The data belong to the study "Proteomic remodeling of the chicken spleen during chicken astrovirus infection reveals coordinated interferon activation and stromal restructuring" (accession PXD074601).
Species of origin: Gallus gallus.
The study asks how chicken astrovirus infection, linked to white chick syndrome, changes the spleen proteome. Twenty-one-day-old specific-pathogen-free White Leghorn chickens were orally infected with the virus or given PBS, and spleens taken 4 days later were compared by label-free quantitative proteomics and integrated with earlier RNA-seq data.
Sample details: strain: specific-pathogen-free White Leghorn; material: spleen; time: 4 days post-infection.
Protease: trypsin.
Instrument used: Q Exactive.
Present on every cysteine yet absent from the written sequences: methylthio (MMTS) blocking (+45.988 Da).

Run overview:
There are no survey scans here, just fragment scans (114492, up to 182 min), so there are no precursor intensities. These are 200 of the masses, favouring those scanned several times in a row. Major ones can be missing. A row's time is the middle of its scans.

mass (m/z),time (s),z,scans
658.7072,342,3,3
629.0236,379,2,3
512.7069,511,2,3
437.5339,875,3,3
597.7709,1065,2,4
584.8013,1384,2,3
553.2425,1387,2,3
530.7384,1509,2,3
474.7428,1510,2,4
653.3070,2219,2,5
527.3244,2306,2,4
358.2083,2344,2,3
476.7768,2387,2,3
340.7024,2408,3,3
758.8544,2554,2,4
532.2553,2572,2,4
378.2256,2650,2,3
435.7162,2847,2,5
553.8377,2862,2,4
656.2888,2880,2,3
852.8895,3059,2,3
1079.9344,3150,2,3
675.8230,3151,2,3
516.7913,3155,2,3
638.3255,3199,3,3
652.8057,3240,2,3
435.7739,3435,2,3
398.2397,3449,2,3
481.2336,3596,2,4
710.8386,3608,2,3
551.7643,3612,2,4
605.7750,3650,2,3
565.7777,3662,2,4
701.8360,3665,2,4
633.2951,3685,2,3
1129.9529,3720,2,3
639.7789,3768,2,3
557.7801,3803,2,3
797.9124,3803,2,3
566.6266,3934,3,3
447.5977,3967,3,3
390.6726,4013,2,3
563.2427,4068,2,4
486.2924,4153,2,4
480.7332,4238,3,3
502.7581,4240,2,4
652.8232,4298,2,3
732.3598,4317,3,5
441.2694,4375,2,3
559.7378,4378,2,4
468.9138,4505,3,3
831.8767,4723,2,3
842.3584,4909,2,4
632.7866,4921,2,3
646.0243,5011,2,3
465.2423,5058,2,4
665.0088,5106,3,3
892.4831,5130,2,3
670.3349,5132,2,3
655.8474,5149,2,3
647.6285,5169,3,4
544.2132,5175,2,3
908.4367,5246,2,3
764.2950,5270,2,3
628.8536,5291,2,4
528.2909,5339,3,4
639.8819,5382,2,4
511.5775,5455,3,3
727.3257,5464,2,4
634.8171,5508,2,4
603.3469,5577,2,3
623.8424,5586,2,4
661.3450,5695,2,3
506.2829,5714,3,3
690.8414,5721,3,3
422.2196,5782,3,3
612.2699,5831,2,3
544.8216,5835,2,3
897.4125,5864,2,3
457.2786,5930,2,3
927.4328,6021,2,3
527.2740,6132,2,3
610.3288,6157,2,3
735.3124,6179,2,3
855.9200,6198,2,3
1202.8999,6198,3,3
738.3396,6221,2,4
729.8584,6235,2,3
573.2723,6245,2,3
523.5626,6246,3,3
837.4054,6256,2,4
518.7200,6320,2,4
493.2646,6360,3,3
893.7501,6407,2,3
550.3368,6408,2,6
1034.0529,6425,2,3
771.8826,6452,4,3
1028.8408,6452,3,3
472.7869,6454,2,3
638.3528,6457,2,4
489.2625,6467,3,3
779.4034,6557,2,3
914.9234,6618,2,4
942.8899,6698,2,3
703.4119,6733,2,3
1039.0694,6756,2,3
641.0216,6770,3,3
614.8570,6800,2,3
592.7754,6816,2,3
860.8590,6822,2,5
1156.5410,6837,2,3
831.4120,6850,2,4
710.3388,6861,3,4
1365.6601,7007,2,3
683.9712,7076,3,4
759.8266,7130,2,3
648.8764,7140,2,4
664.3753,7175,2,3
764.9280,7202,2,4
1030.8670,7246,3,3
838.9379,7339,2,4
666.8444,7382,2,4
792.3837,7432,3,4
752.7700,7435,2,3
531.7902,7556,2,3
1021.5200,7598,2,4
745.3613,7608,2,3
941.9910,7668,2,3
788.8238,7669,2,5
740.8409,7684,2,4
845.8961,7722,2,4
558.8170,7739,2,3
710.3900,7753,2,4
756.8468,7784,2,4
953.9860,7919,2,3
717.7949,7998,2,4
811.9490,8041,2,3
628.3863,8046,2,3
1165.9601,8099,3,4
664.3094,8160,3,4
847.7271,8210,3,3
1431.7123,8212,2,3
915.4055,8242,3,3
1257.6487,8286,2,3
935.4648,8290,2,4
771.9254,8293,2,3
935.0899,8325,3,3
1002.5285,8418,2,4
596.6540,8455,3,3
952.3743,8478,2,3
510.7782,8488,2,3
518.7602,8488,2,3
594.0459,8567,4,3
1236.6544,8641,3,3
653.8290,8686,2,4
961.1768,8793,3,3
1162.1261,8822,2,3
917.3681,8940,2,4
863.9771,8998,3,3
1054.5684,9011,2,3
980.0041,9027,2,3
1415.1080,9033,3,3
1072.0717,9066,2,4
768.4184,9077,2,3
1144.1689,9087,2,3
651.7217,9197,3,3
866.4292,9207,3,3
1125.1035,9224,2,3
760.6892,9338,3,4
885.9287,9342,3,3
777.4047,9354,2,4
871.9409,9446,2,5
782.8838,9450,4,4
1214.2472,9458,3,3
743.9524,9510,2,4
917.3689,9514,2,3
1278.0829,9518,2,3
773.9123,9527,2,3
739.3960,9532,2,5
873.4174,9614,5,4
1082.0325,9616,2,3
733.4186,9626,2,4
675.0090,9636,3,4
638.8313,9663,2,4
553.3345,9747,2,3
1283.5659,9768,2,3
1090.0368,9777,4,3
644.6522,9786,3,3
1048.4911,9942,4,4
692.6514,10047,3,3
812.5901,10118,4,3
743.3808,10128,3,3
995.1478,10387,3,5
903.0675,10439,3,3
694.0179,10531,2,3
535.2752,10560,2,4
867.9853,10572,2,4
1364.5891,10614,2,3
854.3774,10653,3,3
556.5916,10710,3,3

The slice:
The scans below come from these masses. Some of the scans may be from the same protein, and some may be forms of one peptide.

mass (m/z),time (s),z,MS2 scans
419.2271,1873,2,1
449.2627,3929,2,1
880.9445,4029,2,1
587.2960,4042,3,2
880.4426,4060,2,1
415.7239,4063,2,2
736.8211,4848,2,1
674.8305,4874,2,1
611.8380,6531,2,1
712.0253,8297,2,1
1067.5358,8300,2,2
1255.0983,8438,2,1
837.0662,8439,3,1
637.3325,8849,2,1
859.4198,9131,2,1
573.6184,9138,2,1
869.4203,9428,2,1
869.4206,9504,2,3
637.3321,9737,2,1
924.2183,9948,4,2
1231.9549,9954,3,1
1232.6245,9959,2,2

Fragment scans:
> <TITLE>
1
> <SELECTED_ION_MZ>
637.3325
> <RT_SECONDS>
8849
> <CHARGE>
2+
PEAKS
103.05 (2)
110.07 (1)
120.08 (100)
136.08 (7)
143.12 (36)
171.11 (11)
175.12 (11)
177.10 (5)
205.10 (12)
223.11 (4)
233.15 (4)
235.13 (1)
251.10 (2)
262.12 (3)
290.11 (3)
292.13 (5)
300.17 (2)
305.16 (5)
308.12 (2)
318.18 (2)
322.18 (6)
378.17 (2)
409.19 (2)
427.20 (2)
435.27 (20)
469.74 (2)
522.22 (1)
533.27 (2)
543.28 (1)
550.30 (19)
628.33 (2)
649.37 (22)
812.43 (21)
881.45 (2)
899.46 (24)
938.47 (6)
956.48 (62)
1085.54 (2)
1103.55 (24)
What it could be:
* GLFGSYVDIFR (confidence 0.99)
Assignments: F immonium at 120.08; y8 at 956.48; a2 at 143.12; y9 at 1103.55; y7 at 899.46; y5 at 649.37; y6 at 812.43; y3 at 435.27; y4 at 550.30; int. FG at 205.10; b2 at 171.11; y1 at 175.12; Y immonium at 136.08; y2 at 322.18; y8-H2O at 938.47; int. FG-CO at 177.10; int. FGS at 292.13; y2-NH3 at 305.16; int. SY-CO at 223.11; int. GSY-H2O at 290.11; int. SY at 251.10; y9-H2O at 1085.54; int. YVD at 378.17; b3 at 318.18; y8-H2O++ at 469.74; y7-H2O at 881.45; precursor-H2O++ at 628.33; b3-H2O at 300.17; y4-NH3 at 533.27; int. GSY at 308.12; y9-H2O++ at 543.28

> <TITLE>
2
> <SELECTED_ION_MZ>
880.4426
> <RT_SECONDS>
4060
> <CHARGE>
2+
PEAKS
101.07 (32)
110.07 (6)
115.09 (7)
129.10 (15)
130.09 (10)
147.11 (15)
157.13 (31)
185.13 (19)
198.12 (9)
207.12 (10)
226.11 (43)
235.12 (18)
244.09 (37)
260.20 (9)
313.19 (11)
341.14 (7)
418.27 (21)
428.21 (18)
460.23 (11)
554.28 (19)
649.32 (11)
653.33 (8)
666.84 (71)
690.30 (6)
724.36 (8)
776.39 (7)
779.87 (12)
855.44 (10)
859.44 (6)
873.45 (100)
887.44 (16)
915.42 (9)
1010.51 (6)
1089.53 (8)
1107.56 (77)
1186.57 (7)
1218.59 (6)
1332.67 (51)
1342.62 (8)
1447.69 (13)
What it could be:
* ALQDPQPHPGWDGTLK (confidence 0.99)
Assignments: y8 at 873.45; y10 at 1107.56; y12++ at 666.84; y12 at 1332.67; int. QD at 244.09; Q immonium at 101.07; a2 at 157.13; y4 at 418.27; y10++ at 554.28; b2 at 185.13; b4 at 428.21; b8 at 887.44; y1 at 147.11; y13 at 1447.69; y14-NH3++ at 779.87; int. PQPH at 460.23; b3 at 313.19; y8-H2O at 855.44; y1-NH3 at 130.09; y2 at 260.20; y13++ at 724.36; b6 at 653.33; b12 at 1342.62; y7 at 776.39; int. QDP at 341.14; int. PHPGWD at 690.30; y9 at 1010.51; y11-NH3 at 1218.59; H immonium at 110.07; a8 at 859.44

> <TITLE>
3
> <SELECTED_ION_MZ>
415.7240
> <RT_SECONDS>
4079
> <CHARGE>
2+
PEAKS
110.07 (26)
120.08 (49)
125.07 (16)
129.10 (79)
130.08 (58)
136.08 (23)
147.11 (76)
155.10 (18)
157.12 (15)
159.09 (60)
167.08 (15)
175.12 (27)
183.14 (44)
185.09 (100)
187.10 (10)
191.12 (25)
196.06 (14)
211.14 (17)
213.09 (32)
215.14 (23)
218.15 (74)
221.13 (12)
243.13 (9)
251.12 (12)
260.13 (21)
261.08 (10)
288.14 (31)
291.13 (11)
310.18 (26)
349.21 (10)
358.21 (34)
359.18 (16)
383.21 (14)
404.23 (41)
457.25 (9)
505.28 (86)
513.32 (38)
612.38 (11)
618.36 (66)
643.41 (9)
What it could be:
* DPLTWAK (confidence 0.99)
Assignments: a2 at 185.09; y4 at 505.28; y1 at 147.11; y2 at 218.15; y5 at 618.36; W immonium at 159.09; y3 at 404.23; y6++ at 358.21; b2 at 213.09; int. LT at 215.14; int. PL at 211.14; y6-H2O++ at 349.21

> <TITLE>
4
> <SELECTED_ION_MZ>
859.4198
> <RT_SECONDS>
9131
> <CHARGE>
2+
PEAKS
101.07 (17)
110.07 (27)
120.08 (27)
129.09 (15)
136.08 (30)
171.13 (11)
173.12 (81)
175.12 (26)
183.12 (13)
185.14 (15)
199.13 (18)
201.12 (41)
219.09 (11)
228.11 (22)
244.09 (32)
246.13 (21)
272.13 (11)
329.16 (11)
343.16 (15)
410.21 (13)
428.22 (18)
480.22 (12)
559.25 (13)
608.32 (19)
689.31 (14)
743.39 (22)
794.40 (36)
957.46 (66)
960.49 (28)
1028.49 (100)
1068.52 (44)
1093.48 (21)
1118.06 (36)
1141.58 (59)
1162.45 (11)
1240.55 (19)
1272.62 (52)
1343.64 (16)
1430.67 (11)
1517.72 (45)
What it could be:
* TVSSAMIAYWTNFAR (confidence 0.99)
Assignments: y8 at 1028.49; y7 at 957.46; y9 at 1141.58; y10 at 1272.62; y13 at 1517.72; y6 at 794.40; Y immonium at 136.08; F immonium at 120.08; y1 at 175.12; y5 at 608.32; b5-H2O at 428.22; b6-H2O at 559.25

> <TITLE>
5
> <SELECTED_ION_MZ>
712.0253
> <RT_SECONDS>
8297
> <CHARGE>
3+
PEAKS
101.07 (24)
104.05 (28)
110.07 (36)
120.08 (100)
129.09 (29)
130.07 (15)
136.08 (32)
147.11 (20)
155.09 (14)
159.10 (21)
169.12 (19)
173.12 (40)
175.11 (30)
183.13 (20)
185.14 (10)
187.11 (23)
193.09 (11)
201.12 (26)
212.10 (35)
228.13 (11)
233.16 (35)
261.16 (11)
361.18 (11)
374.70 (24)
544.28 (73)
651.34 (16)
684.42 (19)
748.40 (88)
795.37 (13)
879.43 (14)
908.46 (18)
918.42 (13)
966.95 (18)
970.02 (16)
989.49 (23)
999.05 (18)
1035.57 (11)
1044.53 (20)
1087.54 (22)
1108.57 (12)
What it could be:
* VGPLGFLSTGDPNMPGNYGLK (confidence 0.90)
Assignments: F immonium at 120.08; y7 at 748.40; Y immonium at 136.08; M immonium at 104.05; y7++ at 374.70; y19++ at 989.49; y1 at 147.11; b11 at 1044.53; b7 at 684.42; y6 at 651.34; y8 at 879.43

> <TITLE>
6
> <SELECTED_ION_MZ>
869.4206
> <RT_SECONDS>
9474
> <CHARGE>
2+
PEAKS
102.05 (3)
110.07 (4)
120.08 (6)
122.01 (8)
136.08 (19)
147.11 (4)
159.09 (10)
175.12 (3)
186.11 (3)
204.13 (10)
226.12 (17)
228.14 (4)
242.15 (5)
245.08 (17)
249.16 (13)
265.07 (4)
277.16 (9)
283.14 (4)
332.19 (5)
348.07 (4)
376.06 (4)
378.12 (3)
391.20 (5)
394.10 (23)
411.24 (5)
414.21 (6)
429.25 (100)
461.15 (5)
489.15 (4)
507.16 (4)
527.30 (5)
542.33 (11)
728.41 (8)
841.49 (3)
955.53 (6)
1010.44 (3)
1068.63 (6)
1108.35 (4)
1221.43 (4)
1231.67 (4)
What it could be:
* EDCLYLNIWIPQGK (confidence 0.99)
Assignments: y4 at 429.25; Y immonium at 136.08; int. PQ at 226.12; b2 at 245.08; int. LY-CO at 249.16; y5 at 542.33; W immonium at 159.09; y2 at 204.13; int. LY at 277.16; y6 at 728.41; y8 at 955.53; y9 at 1068.63; int. NIW at 414.21; y4-H2O at 411.24; y3 at 332.19; int. LNIW at 527.30; int. YLN at 391.20; int. PQG at 283.14; b3-H2O at 376.06; b4 at 507.16; b4-H2O at 489.15; y1 at 147.11; int. LN at 228.14; y7 at 841.49; int. DCL at 378.12; a1 at 102.05; b8 at 1010.44

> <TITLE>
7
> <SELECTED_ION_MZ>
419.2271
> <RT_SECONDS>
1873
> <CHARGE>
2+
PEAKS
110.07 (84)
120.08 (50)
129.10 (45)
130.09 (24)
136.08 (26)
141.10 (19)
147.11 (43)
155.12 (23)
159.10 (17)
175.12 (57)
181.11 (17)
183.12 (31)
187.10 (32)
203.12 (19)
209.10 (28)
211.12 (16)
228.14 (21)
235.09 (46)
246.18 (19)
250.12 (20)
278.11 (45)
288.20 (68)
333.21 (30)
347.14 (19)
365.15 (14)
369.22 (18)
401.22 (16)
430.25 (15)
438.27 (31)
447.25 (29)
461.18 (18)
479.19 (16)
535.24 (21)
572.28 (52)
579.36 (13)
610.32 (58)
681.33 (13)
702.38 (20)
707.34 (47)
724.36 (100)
What it could be:
* INYNSVK (confidence 0.99)
Assignments: y6 at 724.36; y5 at 610.32; y6-NH3 at 707.34; y1 at 147.11; y3 at 333.21; y4 at 447.25; Y immonium at 136.08; y1-NH3 at 130.09; b2 at 228.14; y2 at 246.18; int. YNS-H2O at 347.14; int. NYNS at 479.19; int. YNS at 365.15

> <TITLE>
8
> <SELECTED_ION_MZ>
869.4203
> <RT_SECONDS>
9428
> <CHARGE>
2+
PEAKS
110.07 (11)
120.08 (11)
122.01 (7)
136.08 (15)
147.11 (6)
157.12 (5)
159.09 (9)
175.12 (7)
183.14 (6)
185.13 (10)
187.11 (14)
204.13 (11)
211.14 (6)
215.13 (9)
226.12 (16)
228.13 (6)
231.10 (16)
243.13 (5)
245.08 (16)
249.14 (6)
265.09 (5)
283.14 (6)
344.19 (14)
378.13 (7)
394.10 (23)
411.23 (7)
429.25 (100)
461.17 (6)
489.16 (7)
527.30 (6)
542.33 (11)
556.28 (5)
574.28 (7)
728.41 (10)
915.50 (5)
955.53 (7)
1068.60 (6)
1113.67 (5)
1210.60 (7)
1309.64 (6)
The same precursor as scan 6. The peaks in common include scan 6's b2, y1, y2, y4, y5, y6 and y8.
What it could be:
* EDCLYLNIWIPQGK (confidence 0.99)
Assignments: y4 at 429.25; int. PQ at 226.12; b2 at 245.08; Y immonium at 136.08; y2 at 204.13; y5 at 542.33; y6 at 728.41; W immonium at 159.09; y8 at 955.53; y4-H2O at 411.23; y1 at 147.11; int. IP at 211.14; int. LN at 228.13; int. PQG at 283.14; int. LNIW at 527.30

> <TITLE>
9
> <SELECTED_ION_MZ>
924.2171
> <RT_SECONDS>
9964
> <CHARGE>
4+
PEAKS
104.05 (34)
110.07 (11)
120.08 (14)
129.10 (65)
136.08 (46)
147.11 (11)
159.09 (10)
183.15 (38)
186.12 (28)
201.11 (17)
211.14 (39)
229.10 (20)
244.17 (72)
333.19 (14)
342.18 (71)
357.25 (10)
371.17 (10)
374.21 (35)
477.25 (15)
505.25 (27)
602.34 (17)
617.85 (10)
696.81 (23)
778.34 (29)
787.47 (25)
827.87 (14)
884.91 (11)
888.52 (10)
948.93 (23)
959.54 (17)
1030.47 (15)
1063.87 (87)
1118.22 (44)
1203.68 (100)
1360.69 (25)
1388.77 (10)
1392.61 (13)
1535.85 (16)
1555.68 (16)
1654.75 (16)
What it could be:
* MPIYPSWVGADHADDLQYVFGKPFATPLGYLPK (confidence 0.99)
Assignments: y11 at 1203.68; y29+++ at 1063.87; y2 at 244.17; b3 at 342.18; y1-H2O at 129.10; Y immonium at 136.08; y30+++ at 1118.22; int. PI at 211.14; int. PI-CO at 183.15; int. PIY at 374.21; M immonium at 104.05; int. GK at 186.12; b4 at 505.25; y7 at 787.47; y25++ at 1360.69; b17++ at 948.93; b2 at 229.10; a2 at 201.11; y9 at 959.54; y11++ at 602.34; y14 at 1535.85; b18++ at 1030.47; a4 at 477.25; int. FGK at 333.19; F immonium at 120.08; b16++ at 884.91; H immonium at 110.07; y1 at 147.11; W immonium at 159.09; y3 at 357.25; y8 at 888.52; y13 at 1388.77; int. PSW at 371.17

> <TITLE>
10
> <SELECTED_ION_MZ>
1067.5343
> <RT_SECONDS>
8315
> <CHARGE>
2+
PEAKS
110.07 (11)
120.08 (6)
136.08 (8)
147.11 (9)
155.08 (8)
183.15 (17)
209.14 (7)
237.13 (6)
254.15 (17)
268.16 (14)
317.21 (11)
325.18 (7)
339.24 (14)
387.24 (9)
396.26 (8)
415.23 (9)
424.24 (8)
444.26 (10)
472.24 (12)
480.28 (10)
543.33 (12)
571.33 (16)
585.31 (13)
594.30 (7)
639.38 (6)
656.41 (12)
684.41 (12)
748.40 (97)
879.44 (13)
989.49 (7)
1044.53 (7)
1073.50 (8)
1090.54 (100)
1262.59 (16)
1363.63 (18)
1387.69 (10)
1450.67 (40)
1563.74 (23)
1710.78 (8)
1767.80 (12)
Same neutral mass as scan 5, at another charge and at about the same time. Recurring here: that scan's b7, b11, y1, y7, y8 and y19++.
What it could be:
* VGPLGFLSTGDPNMPGNYGLK (confidence 0.99)
Assignments: y10 at 1090.54; y7 at 748.40; y14 at 1450.67; y15 at 1563.74; y13 at 1363.63; b3 at 254.15; y12 at 1262.59; b6 at 571.33; int. GPL at 268.16; y8 at 879.44; y17 at 1767.80; a6 at 543.33; b7 at 684.41; a7 at 656.41; y3 at 317.21; y4 at 480.28; int. PLGF at 415.23; y1 at 147.11; Y immonium at 136.08; y10-NH3 at 1073.50; int. GP at 155.08; int. GPLG at 325.18; y19++ at 989.49; b11 at 1044.53; F immonium at 120.08

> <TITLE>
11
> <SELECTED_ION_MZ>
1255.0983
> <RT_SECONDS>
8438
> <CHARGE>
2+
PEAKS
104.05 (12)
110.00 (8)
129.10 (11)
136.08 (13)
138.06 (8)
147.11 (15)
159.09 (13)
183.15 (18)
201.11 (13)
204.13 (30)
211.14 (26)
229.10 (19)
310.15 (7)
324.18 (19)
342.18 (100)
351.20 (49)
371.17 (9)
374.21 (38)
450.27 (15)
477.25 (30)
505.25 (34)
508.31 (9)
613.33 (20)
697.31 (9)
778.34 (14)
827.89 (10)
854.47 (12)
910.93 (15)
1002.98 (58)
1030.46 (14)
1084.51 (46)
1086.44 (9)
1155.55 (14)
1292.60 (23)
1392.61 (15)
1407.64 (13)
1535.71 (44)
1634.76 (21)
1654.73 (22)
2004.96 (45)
Compared with scan 9, the neutral mass is about 1184.66 Da lighter. Shared peaks include that scan's b2, b3, b4, b18++ and y1.
What it could be:
* MPIYPSWVGADHADDLQYVFGK (confidence 0.99)
Assignments: b3 at 342.18; y18++ at 1002.98; y3 at 351.20; y19++ at 1084.51; y18 at 2004.96; y14 at 1535.71; int. PIY at 374.21; b4 at 505.25; a4 at 477.25; int. PI at 211.14; y15 at 1634.76; y5 at 613.33; b3-H2O at 324.18; b2 at 229.10; int. PI-CO at 183.15; y4 at 450.27; y16++ at 910.93; y1 at 147.11; b18++ at 1030.46; y10 at 1155.55; Y immonium at 136.08; a2 at 201.11; y12 at 1407.64; W immonium at 159.09; M immonium at 104.05; y7 at 854.47; y1-H2O at 129.10; int. PSW at 371.17

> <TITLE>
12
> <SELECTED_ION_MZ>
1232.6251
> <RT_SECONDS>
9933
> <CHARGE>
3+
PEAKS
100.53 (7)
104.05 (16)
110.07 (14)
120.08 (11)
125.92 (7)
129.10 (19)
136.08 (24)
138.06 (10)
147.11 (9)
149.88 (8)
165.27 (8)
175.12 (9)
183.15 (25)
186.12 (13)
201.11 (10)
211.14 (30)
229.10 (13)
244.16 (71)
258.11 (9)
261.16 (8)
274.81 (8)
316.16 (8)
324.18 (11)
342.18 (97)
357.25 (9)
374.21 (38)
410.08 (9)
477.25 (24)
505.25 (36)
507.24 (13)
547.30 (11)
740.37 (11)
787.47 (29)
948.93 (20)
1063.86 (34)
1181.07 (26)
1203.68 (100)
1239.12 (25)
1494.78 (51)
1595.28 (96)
What it could be:
* MPIYPSWVGADHADDLQYVFGKPFATPLGYLPK at M+2 (confidence 0.90)
Assignments: y11 at 1203.68; b3 at 342.18; y29++ at 1595.28; int. PIY at 374.21; b4 at 505.25; int. PI at 211.14; y7 at 787.47; y22++ at 1239.12; int. PI-CO at 183.15; a4 at 477.25; Y immonium at 136.08; b17++ at 948.93; y1-H2O at 129.10; M immonium at 104.05; H immonium at 110.07; b2 at 229.10; int. GK at 186.12; b3-H2O at 324.18; F immonium at 120.08; a2 at 201.11; y1 at 147.11; y3 at 357.25; int. PFA at 316.16

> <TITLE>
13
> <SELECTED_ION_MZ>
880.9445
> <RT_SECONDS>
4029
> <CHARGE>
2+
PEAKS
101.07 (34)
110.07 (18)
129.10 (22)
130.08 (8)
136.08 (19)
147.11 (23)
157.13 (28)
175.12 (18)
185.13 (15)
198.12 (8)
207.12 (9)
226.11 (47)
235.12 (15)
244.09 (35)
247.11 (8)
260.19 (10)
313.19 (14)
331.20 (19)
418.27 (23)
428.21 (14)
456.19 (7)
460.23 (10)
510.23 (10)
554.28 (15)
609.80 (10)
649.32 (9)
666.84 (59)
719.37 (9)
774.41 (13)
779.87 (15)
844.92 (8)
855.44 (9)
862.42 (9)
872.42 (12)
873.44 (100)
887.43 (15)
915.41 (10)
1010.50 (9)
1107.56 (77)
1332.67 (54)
What it could be:
* ALQDPQPHPGWDGTLK at M+1 (confidence 0.99)
Assignments: y8 at 873.44; y10 at 1107.56; y12++ at 666.84; y12 at 1332.67; int. QD at 244.09; Q immonium at 101.07; y1 at 147.11; y4 at 418.27; H immonium at 110.07; int. PH at 235.12; b2 at 185.13; y10++ at 554.28; b8 at 887.43; y14-NH3++ at 779.87; b3 at 313.19; b4 at 428.21; y2 at 260.19; y11-NH3++ at 609.80; int. PQPH at 460.23; y9 at 1010.50; y6 at 719.37; int. PH-CO at 207.12; y8-H2O at 855.44; y15++ at 844.92; y1-NH3 at 130.08; int. PGWD at 456.19

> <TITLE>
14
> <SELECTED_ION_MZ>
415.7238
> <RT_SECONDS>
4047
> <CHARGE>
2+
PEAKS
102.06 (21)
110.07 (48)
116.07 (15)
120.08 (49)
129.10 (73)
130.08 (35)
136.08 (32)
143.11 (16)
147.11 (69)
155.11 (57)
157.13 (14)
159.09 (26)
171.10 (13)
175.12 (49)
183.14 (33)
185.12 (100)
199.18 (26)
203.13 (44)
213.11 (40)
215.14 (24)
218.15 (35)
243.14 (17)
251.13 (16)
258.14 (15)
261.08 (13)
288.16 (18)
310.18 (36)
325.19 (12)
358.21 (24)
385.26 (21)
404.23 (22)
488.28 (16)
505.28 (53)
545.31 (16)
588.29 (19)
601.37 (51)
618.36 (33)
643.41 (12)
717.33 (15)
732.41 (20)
The same precursor as scan 3. Recurring here: that scan's y1, y2, y3, y4, y5 and y6++.
What it could be:
* DPLTWAK (confidence 0.99)
Assignments: y1 at 147.11; y4 at 505.28; y2 at 218.15; y5 at 618.36; W immonium at 159.09; y6++ at 358.21; y3 at 404.23

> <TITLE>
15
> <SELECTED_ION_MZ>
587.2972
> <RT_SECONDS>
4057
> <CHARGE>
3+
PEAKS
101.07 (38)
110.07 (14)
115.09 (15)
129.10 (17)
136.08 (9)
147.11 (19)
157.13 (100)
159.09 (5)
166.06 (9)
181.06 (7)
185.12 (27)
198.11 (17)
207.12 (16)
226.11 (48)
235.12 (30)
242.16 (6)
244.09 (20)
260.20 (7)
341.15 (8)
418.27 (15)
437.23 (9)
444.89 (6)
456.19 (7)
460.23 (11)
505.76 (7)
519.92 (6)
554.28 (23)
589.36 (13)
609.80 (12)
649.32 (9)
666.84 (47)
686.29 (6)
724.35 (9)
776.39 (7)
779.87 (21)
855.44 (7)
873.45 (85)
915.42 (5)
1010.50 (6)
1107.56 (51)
Same neutral mass as scan 2, in a different charge state and at about the same time. Shared peaks include scan 2's y4, y7, y8, y9, y10, y10++, y12++ and y13++.
What it could be:
* ALQDPQPHPGWDGTLK (confidence 0.99)
Assignments: a2 at 157.13; y8 at 873.45; y10 at 1107.56; y12++ at 666.84; Q immonium at 101.07; int. PH at 235.12; y10++ at 554.28; y14-NH3++ at 779.87; int. QD at 244.09; y1 at 147.11; int. PH-CO at 207.12; y4 at 418.27; H immonium at 110.07; y11-NH3++ at 609.80; int. PQPH at 460.23; y13++ at 724.35; y8++ at 437.23; int. QDP at 341.15; y9++ at 505.76; y7 at 776.39; int. PGWD at 456.19; y8-H2O at 855.44; y2 at 260.20; y9 at 1010.50; W immonium at 159.09

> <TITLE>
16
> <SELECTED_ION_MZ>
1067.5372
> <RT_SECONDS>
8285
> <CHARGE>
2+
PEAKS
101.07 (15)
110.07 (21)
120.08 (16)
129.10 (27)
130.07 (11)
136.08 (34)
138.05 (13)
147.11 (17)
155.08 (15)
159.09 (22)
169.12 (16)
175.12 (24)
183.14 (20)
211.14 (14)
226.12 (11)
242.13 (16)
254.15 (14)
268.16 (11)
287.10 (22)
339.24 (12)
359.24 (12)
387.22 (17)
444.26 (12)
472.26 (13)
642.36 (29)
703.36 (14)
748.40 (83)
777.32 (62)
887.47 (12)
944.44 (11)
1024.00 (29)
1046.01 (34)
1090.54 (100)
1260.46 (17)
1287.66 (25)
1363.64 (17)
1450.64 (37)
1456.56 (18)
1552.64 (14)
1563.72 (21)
The same precursor as scan 10. Recurring here: scan 10's b3, y1, y7, y10, y13, y14 and y15.
What it could be:
* VGPLGFLSTGDPNMPGNYGLK (confidence 0.90)
Assignments: y10 at 1090.54; y7 at 748.40; y14 at 1450.64; Y immonium at 136.08; a2 at 129.10; y15 at 1563.72; y13 at 1363.64; y1 at 147.11; F immonium at 120.08; b3 at 254.15; int. GPL at 268.16

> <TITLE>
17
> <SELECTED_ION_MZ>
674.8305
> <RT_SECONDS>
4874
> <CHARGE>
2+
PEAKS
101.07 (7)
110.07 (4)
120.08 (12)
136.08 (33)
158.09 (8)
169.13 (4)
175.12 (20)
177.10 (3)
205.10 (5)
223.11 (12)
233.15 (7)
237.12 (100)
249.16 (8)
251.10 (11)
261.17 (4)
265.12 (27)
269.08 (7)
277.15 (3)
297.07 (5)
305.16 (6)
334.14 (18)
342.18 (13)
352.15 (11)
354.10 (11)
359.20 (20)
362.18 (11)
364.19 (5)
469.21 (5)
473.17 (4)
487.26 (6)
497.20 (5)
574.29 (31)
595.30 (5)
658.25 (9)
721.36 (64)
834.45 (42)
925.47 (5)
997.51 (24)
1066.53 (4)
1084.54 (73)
What it could be:
* TYSYLFSQPSR (confidence 0.99)
Assignments: a2 at 237.12; y9 at 1084.54; y6 at 721.36; y7 at 834.45; Y immonium at 136.08; y5 at 574.29; b2 at 265.12; y8 at 997.51; y1 at 175.12; y3 at 359.20; b3-H2O at 334.14; y3-NH3 at 342.18; F immonium at 120.08; int. YS-CO at 223.11; int. YS at 251.10; b3 at 352.15; y1-NH3 at 158.09; Q immonium at 101.07; y4 at 487.26; int. SYL at 364.19; b4-H2O at 497.20; y9-H2O at 1066.53; int. YL at 277.15

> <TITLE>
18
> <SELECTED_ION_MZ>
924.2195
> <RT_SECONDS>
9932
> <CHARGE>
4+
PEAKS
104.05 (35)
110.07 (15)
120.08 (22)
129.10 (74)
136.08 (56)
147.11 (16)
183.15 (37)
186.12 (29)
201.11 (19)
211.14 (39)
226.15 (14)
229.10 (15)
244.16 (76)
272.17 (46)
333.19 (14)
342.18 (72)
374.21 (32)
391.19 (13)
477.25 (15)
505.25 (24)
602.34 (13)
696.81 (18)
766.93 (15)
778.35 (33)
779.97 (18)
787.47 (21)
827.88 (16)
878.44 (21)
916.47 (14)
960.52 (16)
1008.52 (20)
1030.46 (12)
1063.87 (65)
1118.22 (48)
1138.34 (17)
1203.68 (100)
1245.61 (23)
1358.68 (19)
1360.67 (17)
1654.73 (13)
The same precursor as scan 9. Shared peaks include that scan's y1, y2, y7, y11, y11++, y25++, y29+++ and y30+++.
What it could be:
* MPIYPSWVGADHADDLQYVFGKPFATPLGYLPK (confidence 0.90)
Assignments: y11 at 1203.68; y2 at 244.16; y1-H2O at 129.10; b3 at 342.18; y29+++ at 1063.87; Y immonium at 136.08; y30+++ at 1118.22; int. PI at 211.14; M immonium at 104.05; int. PIY at 374.21; int. GK at 186.12; b4 at 505.25; F immonium at 120.08; y7 at 787.47; y25++ at 1360.67; y1 at 147.11; H immonium at 110.07; a4 at 477.25; b2 at 229.10; y2-H2O at 226.15; int. FGK at 333.19; y11++ at 602.34; b18++ at 1030.46

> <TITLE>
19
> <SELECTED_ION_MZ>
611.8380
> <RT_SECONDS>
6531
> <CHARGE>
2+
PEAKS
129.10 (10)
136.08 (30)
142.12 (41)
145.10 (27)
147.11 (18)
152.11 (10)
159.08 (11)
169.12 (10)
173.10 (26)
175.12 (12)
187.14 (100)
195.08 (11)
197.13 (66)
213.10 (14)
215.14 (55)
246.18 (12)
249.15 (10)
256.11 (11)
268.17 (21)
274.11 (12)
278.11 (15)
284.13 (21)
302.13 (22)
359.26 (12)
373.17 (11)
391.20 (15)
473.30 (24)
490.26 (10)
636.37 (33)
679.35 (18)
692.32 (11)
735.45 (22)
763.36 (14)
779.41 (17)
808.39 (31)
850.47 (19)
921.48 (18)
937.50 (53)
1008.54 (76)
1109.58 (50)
What it could be:
* ITASDVYNLVK (confidence 0.99)
Assignments: a2 at 187.14; y9 at 1008.54; b2-H2O at 197.13; b2 at 215.14; y8 at 937.50; y10 at 1109.58; y5 at 636.37; Y immonium at 136.08; int. SDV at 302.13; y6 at 735.45; b3-H2O at 268.17; int. SDV-H2O at 284.13; y7 at 850.47; y1 at 147.11; int. YNL at 391.20; int. YN at 278.11; y3 at 359.26; y2 at 246.18; int. ASDV at 373.17; y1-H2O at 129.10; int. VYNL at 490.26

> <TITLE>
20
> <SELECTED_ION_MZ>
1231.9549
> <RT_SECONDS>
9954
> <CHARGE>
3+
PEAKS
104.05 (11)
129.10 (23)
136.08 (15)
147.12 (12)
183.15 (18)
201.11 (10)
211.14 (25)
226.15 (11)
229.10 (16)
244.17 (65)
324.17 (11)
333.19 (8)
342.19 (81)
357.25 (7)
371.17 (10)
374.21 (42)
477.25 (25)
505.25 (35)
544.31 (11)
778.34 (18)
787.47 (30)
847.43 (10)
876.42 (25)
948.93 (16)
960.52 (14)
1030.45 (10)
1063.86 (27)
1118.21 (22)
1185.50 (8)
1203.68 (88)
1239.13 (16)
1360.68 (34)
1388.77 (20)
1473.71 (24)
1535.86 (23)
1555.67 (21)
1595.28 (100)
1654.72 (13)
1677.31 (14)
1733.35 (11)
The same neutral mass as scan 9, at another charge and at about the same time. Recurring here: that scan's y1, y2, y3, y7, y11, y13, y14 and y25++.
What it could be:
* MPIYPSWVGADHADDLQYVFGKPFATPLGYLPK (confidence 0.90)
Assignments: y29++ at 1595.28; y11 at 1203.68; b3 at 342.19; y2 at 244.17; int. PIY at 374.21; b4 at 505.25; y25++ at 1360.68; y7 at 787.47; int. PI at 211.14; a4 at 477.25; y14 at 1535.86; y1-H2O at 129.10; y13 at 1388.77; int. PI-CO at 183.15; y22++ at 1239.13; b17++ at 948.93; b2 at 229.10; Y immonium at 136.08; y1 at 147.12; M immonium at 104.05; b3-H2O at 324.17; y2-H2O at 226.15; int. PLGYL at 544.31; y31++ at 1733.35; b18++ at 1030.45; a2 at 201.11; int. PSW at 371.17; int. FGK at 333.19; y3 at 357.25

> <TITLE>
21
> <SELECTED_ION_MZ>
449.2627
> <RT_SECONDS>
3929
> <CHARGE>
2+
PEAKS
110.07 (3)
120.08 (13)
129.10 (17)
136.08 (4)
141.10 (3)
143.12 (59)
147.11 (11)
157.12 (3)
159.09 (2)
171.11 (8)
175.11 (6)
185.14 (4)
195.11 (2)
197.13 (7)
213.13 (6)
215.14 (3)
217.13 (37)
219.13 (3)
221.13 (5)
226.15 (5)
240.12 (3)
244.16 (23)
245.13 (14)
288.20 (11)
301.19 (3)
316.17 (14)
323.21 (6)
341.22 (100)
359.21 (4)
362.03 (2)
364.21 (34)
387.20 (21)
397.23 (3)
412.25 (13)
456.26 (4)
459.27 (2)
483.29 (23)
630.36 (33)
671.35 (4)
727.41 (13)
What it could be:
* GIPFAAPPK (confidence 0.99)
Assignments: y3 at 341.22; a2 at 143.12; int. PF-CO at 217.13; y7++ at 364.21; y6 at 630.36; int. PFAA at 387.20; int. PF at 245.13; int. PFA at 316.17; y7 at 727.41; y4 at 412.25; F immonium at 120.08; b2 at 171.11; y3-H2O at 323.21; int. PP at 195.11

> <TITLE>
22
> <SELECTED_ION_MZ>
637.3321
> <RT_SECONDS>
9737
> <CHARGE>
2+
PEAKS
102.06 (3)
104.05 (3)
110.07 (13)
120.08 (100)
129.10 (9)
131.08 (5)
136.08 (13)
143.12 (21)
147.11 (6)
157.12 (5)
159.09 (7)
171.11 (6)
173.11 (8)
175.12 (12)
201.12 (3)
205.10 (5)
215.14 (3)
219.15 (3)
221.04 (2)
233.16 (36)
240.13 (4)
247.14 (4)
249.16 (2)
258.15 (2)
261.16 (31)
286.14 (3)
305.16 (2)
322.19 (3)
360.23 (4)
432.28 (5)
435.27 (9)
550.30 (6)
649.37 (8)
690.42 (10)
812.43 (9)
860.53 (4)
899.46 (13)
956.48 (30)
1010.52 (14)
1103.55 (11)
The same precursor as scan 1, but 15 min later. The peaks in common include scan 1's y2, y3, y4, y5, y6, y7, y8 and y9.
What it could be:
* GLFGSYVDIFR (confidence 0.99)
Assignments: F immonium at 120.08; int. LF-CO at 233.16; int. LF at 261.16; y8 at 956.48; a2 at 143.12; Y immonium at 136.08; y7 at 899.46; y1 at 175.12; y9 at 1103.55; y3 at 435.27; y6 at 812.43; y5 at 649.37; y4 at 550.30; b2 at 171.11; int. FG at 205.10; y2 at 322.19; y2-NH3 at 305.16

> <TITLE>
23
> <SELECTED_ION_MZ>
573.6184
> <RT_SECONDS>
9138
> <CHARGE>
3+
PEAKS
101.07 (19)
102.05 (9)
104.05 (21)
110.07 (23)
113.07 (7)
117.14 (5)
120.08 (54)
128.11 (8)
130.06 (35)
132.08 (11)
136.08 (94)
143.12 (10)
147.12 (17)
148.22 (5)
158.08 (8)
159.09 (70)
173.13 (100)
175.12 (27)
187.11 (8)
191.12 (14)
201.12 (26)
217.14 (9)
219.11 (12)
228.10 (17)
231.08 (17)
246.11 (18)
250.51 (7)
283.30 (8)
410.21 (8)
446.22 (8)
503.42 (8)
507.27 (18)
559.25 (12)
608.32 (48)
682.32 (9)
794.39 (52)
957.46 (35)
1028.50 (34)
What it could be:
* TVSSAMIAYWTNFAR at M+1 (confidence 0.99)
Assignments: a2 at 173.13; Y immonium at 136.08; W immonium at 159.09; F immonium at 120.08; y6 at 794.39; y5 at 608.32; y7 at 957.46; y8 at 1028.50; y1 at 175.12; b2 at 201.12; M immonium at 104.05; int. SSA at 246.11; y4 at 507.27; int. SSA-H2O at 228.10; int. FA-CO at 191.12; int. FA at 219.11; b6-H2O at 559.25; int. VS at 187.11; b5 at 446.22

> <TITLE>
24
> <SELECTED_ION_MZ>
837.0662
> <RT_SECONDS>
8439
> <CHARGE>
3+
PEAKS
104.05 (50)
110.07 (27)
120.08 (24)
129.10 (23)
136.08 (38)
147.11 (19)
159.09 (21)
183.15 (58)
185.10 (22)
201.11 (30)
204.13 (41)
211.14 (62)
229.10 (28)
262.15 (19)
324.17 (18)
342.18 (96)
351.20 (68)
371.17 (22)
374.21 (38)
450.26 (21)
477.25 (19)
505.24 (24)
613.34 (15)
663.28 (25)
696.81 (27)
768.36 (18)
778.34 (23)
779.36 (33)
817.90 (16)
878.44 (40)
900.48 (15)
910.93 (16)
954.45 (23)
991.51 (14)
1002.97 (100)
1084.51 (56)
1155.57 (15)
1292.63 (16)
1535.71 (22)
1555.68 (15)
Same neutral mass as scan 11, at another charge and at about the same time. Shared peaks include scan 11's b4, y3, y4, y5, y10, y14, y16++ and y18++.
What it could be:
* MPIYPSWVGADHADDLQYVFGK (confidence 0.99)
Assignments: y18++ at 1002.97; b3 at 342.18; y3 at 351.20; int. PI at 211.14; int. PI-CO at 183.15; M immonium at 104.05; y2 at 204.13; Y immonium at 136.08; int. PIY at 374.21; a2 at 201.11; b2 at 229.10; H immonium at 110.07; b4 at 505.24; F immonium at 120.08; y17++ at 954.45; y14 at 1535.71; int. PSW at 371.17; W immonium at 159.09; y4 at 450.26; a4 at 477.25; b3-H2O at 324.17; y14++ at 768.36; y15++ at 817.90; y11 at 1292.63; y16++ at 910.93; y10 at 1155.57; y5 at 613.34

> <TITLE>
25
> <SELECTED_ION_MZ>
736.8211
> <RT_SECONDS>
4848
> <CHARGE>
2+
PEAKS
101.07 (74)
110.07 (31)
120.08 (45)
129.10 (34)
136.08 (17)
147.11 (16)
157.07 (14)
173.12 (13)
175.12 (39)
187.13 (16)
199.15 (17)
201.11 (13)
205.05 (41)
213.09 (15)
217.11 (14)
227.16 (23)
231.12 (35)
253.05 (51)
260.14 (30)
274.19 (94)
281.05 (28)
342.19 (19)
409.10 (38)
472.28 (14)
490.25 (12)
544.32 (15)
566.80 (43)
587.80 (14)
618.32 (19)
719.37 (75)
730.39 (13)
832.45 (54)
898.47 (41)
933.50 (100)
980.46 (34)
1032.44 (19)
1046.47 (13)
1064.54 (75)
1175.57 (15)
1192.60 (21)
What it could be:
* CMQMTLTQTDVR (confidence 0.99)
Assignments: y8 at 933.50; y2 at 274.19; y6 at 719.37; y9 at 1064.54; Q immonium at 101.07; y7 at 832.45; a2 at 253.05; y1 at 175.12; b3 at 409.10; b2 at 281.05; y10 at 1192.60; y5 at 618.32; y10-NH3 at 1175.57; y10-H2O++ at 587.80

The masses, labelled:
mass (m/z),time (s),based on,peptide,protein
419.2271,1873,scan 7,INYNSVK,CEL
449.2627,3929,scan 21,GIPFAAPPK,CEL
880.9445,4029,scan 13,ALQDPQPHPGWDGTLK at M+1,CEL
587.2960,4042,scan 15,ALQDPQPHPGWDGTLK,CEL
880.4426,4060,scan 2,ALQDPQPHPGWDGTLK,CEL
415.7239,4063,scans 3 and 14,DPLTWAK,CEL
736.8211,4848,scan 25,CMQMTLTQTDVR,CEL
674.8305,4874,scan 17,TYSYLFSQPSR,CEL
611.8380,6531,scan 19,ITASDVYNLVK,CEL
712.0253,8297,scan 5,VGPLGFLSTGDPNMPGNYGLK,CEL
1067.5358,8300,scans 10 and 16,VGPLGFLSTGDPNMPGNYGLK,CEL
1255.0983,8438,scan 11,MPIYPSWVGADHADDLQYVFGK,CEL
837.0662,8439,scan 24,MPIYPSWVGADHADDLQYVFGK,CEL
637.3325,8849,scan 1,GLFGSYVDIFR,CEL
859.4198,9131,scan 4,TVSSAMIAYWTNFAR,CEL
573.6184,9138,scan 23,TVSSAMIAYWTNFAR at M+1,CEL
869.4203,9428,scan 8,EDCLYLNIWIPQGK,CEL
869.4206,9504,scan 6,EDCLYLNIWIPQGK,CEL
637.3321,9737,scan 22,GLFGSYVDIFR,CEL
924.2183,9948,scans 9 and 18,MPIYPSWVGADHADDLQYVFGKPFATPLGYLPK,CEL
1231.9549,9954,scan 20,MPIYPSWVGADHADDLQYVFGKPFATPLGYLPK,CEL
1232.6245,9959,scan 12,MPIYPSWVGADHADDLQYVFGKPFATPLGYLPK at M+2,CEL

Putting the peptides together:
- Scans 1, 2, 3, 4, 5, 6, 7, 8, 9, 10, 11, 12, 13, 14, 15, 16, 17, 18, 19, 20, 21, 22, 23, 24 and 25: 13 peptides of Carboxylic ester hydrolase (CEL, A0A8V1ALS7). These scans cover residues 57-92, 100-111, 114-127, 181-201, 268-274, 375-385, 449-492, 495-509 and 541-547 of its 572 residues.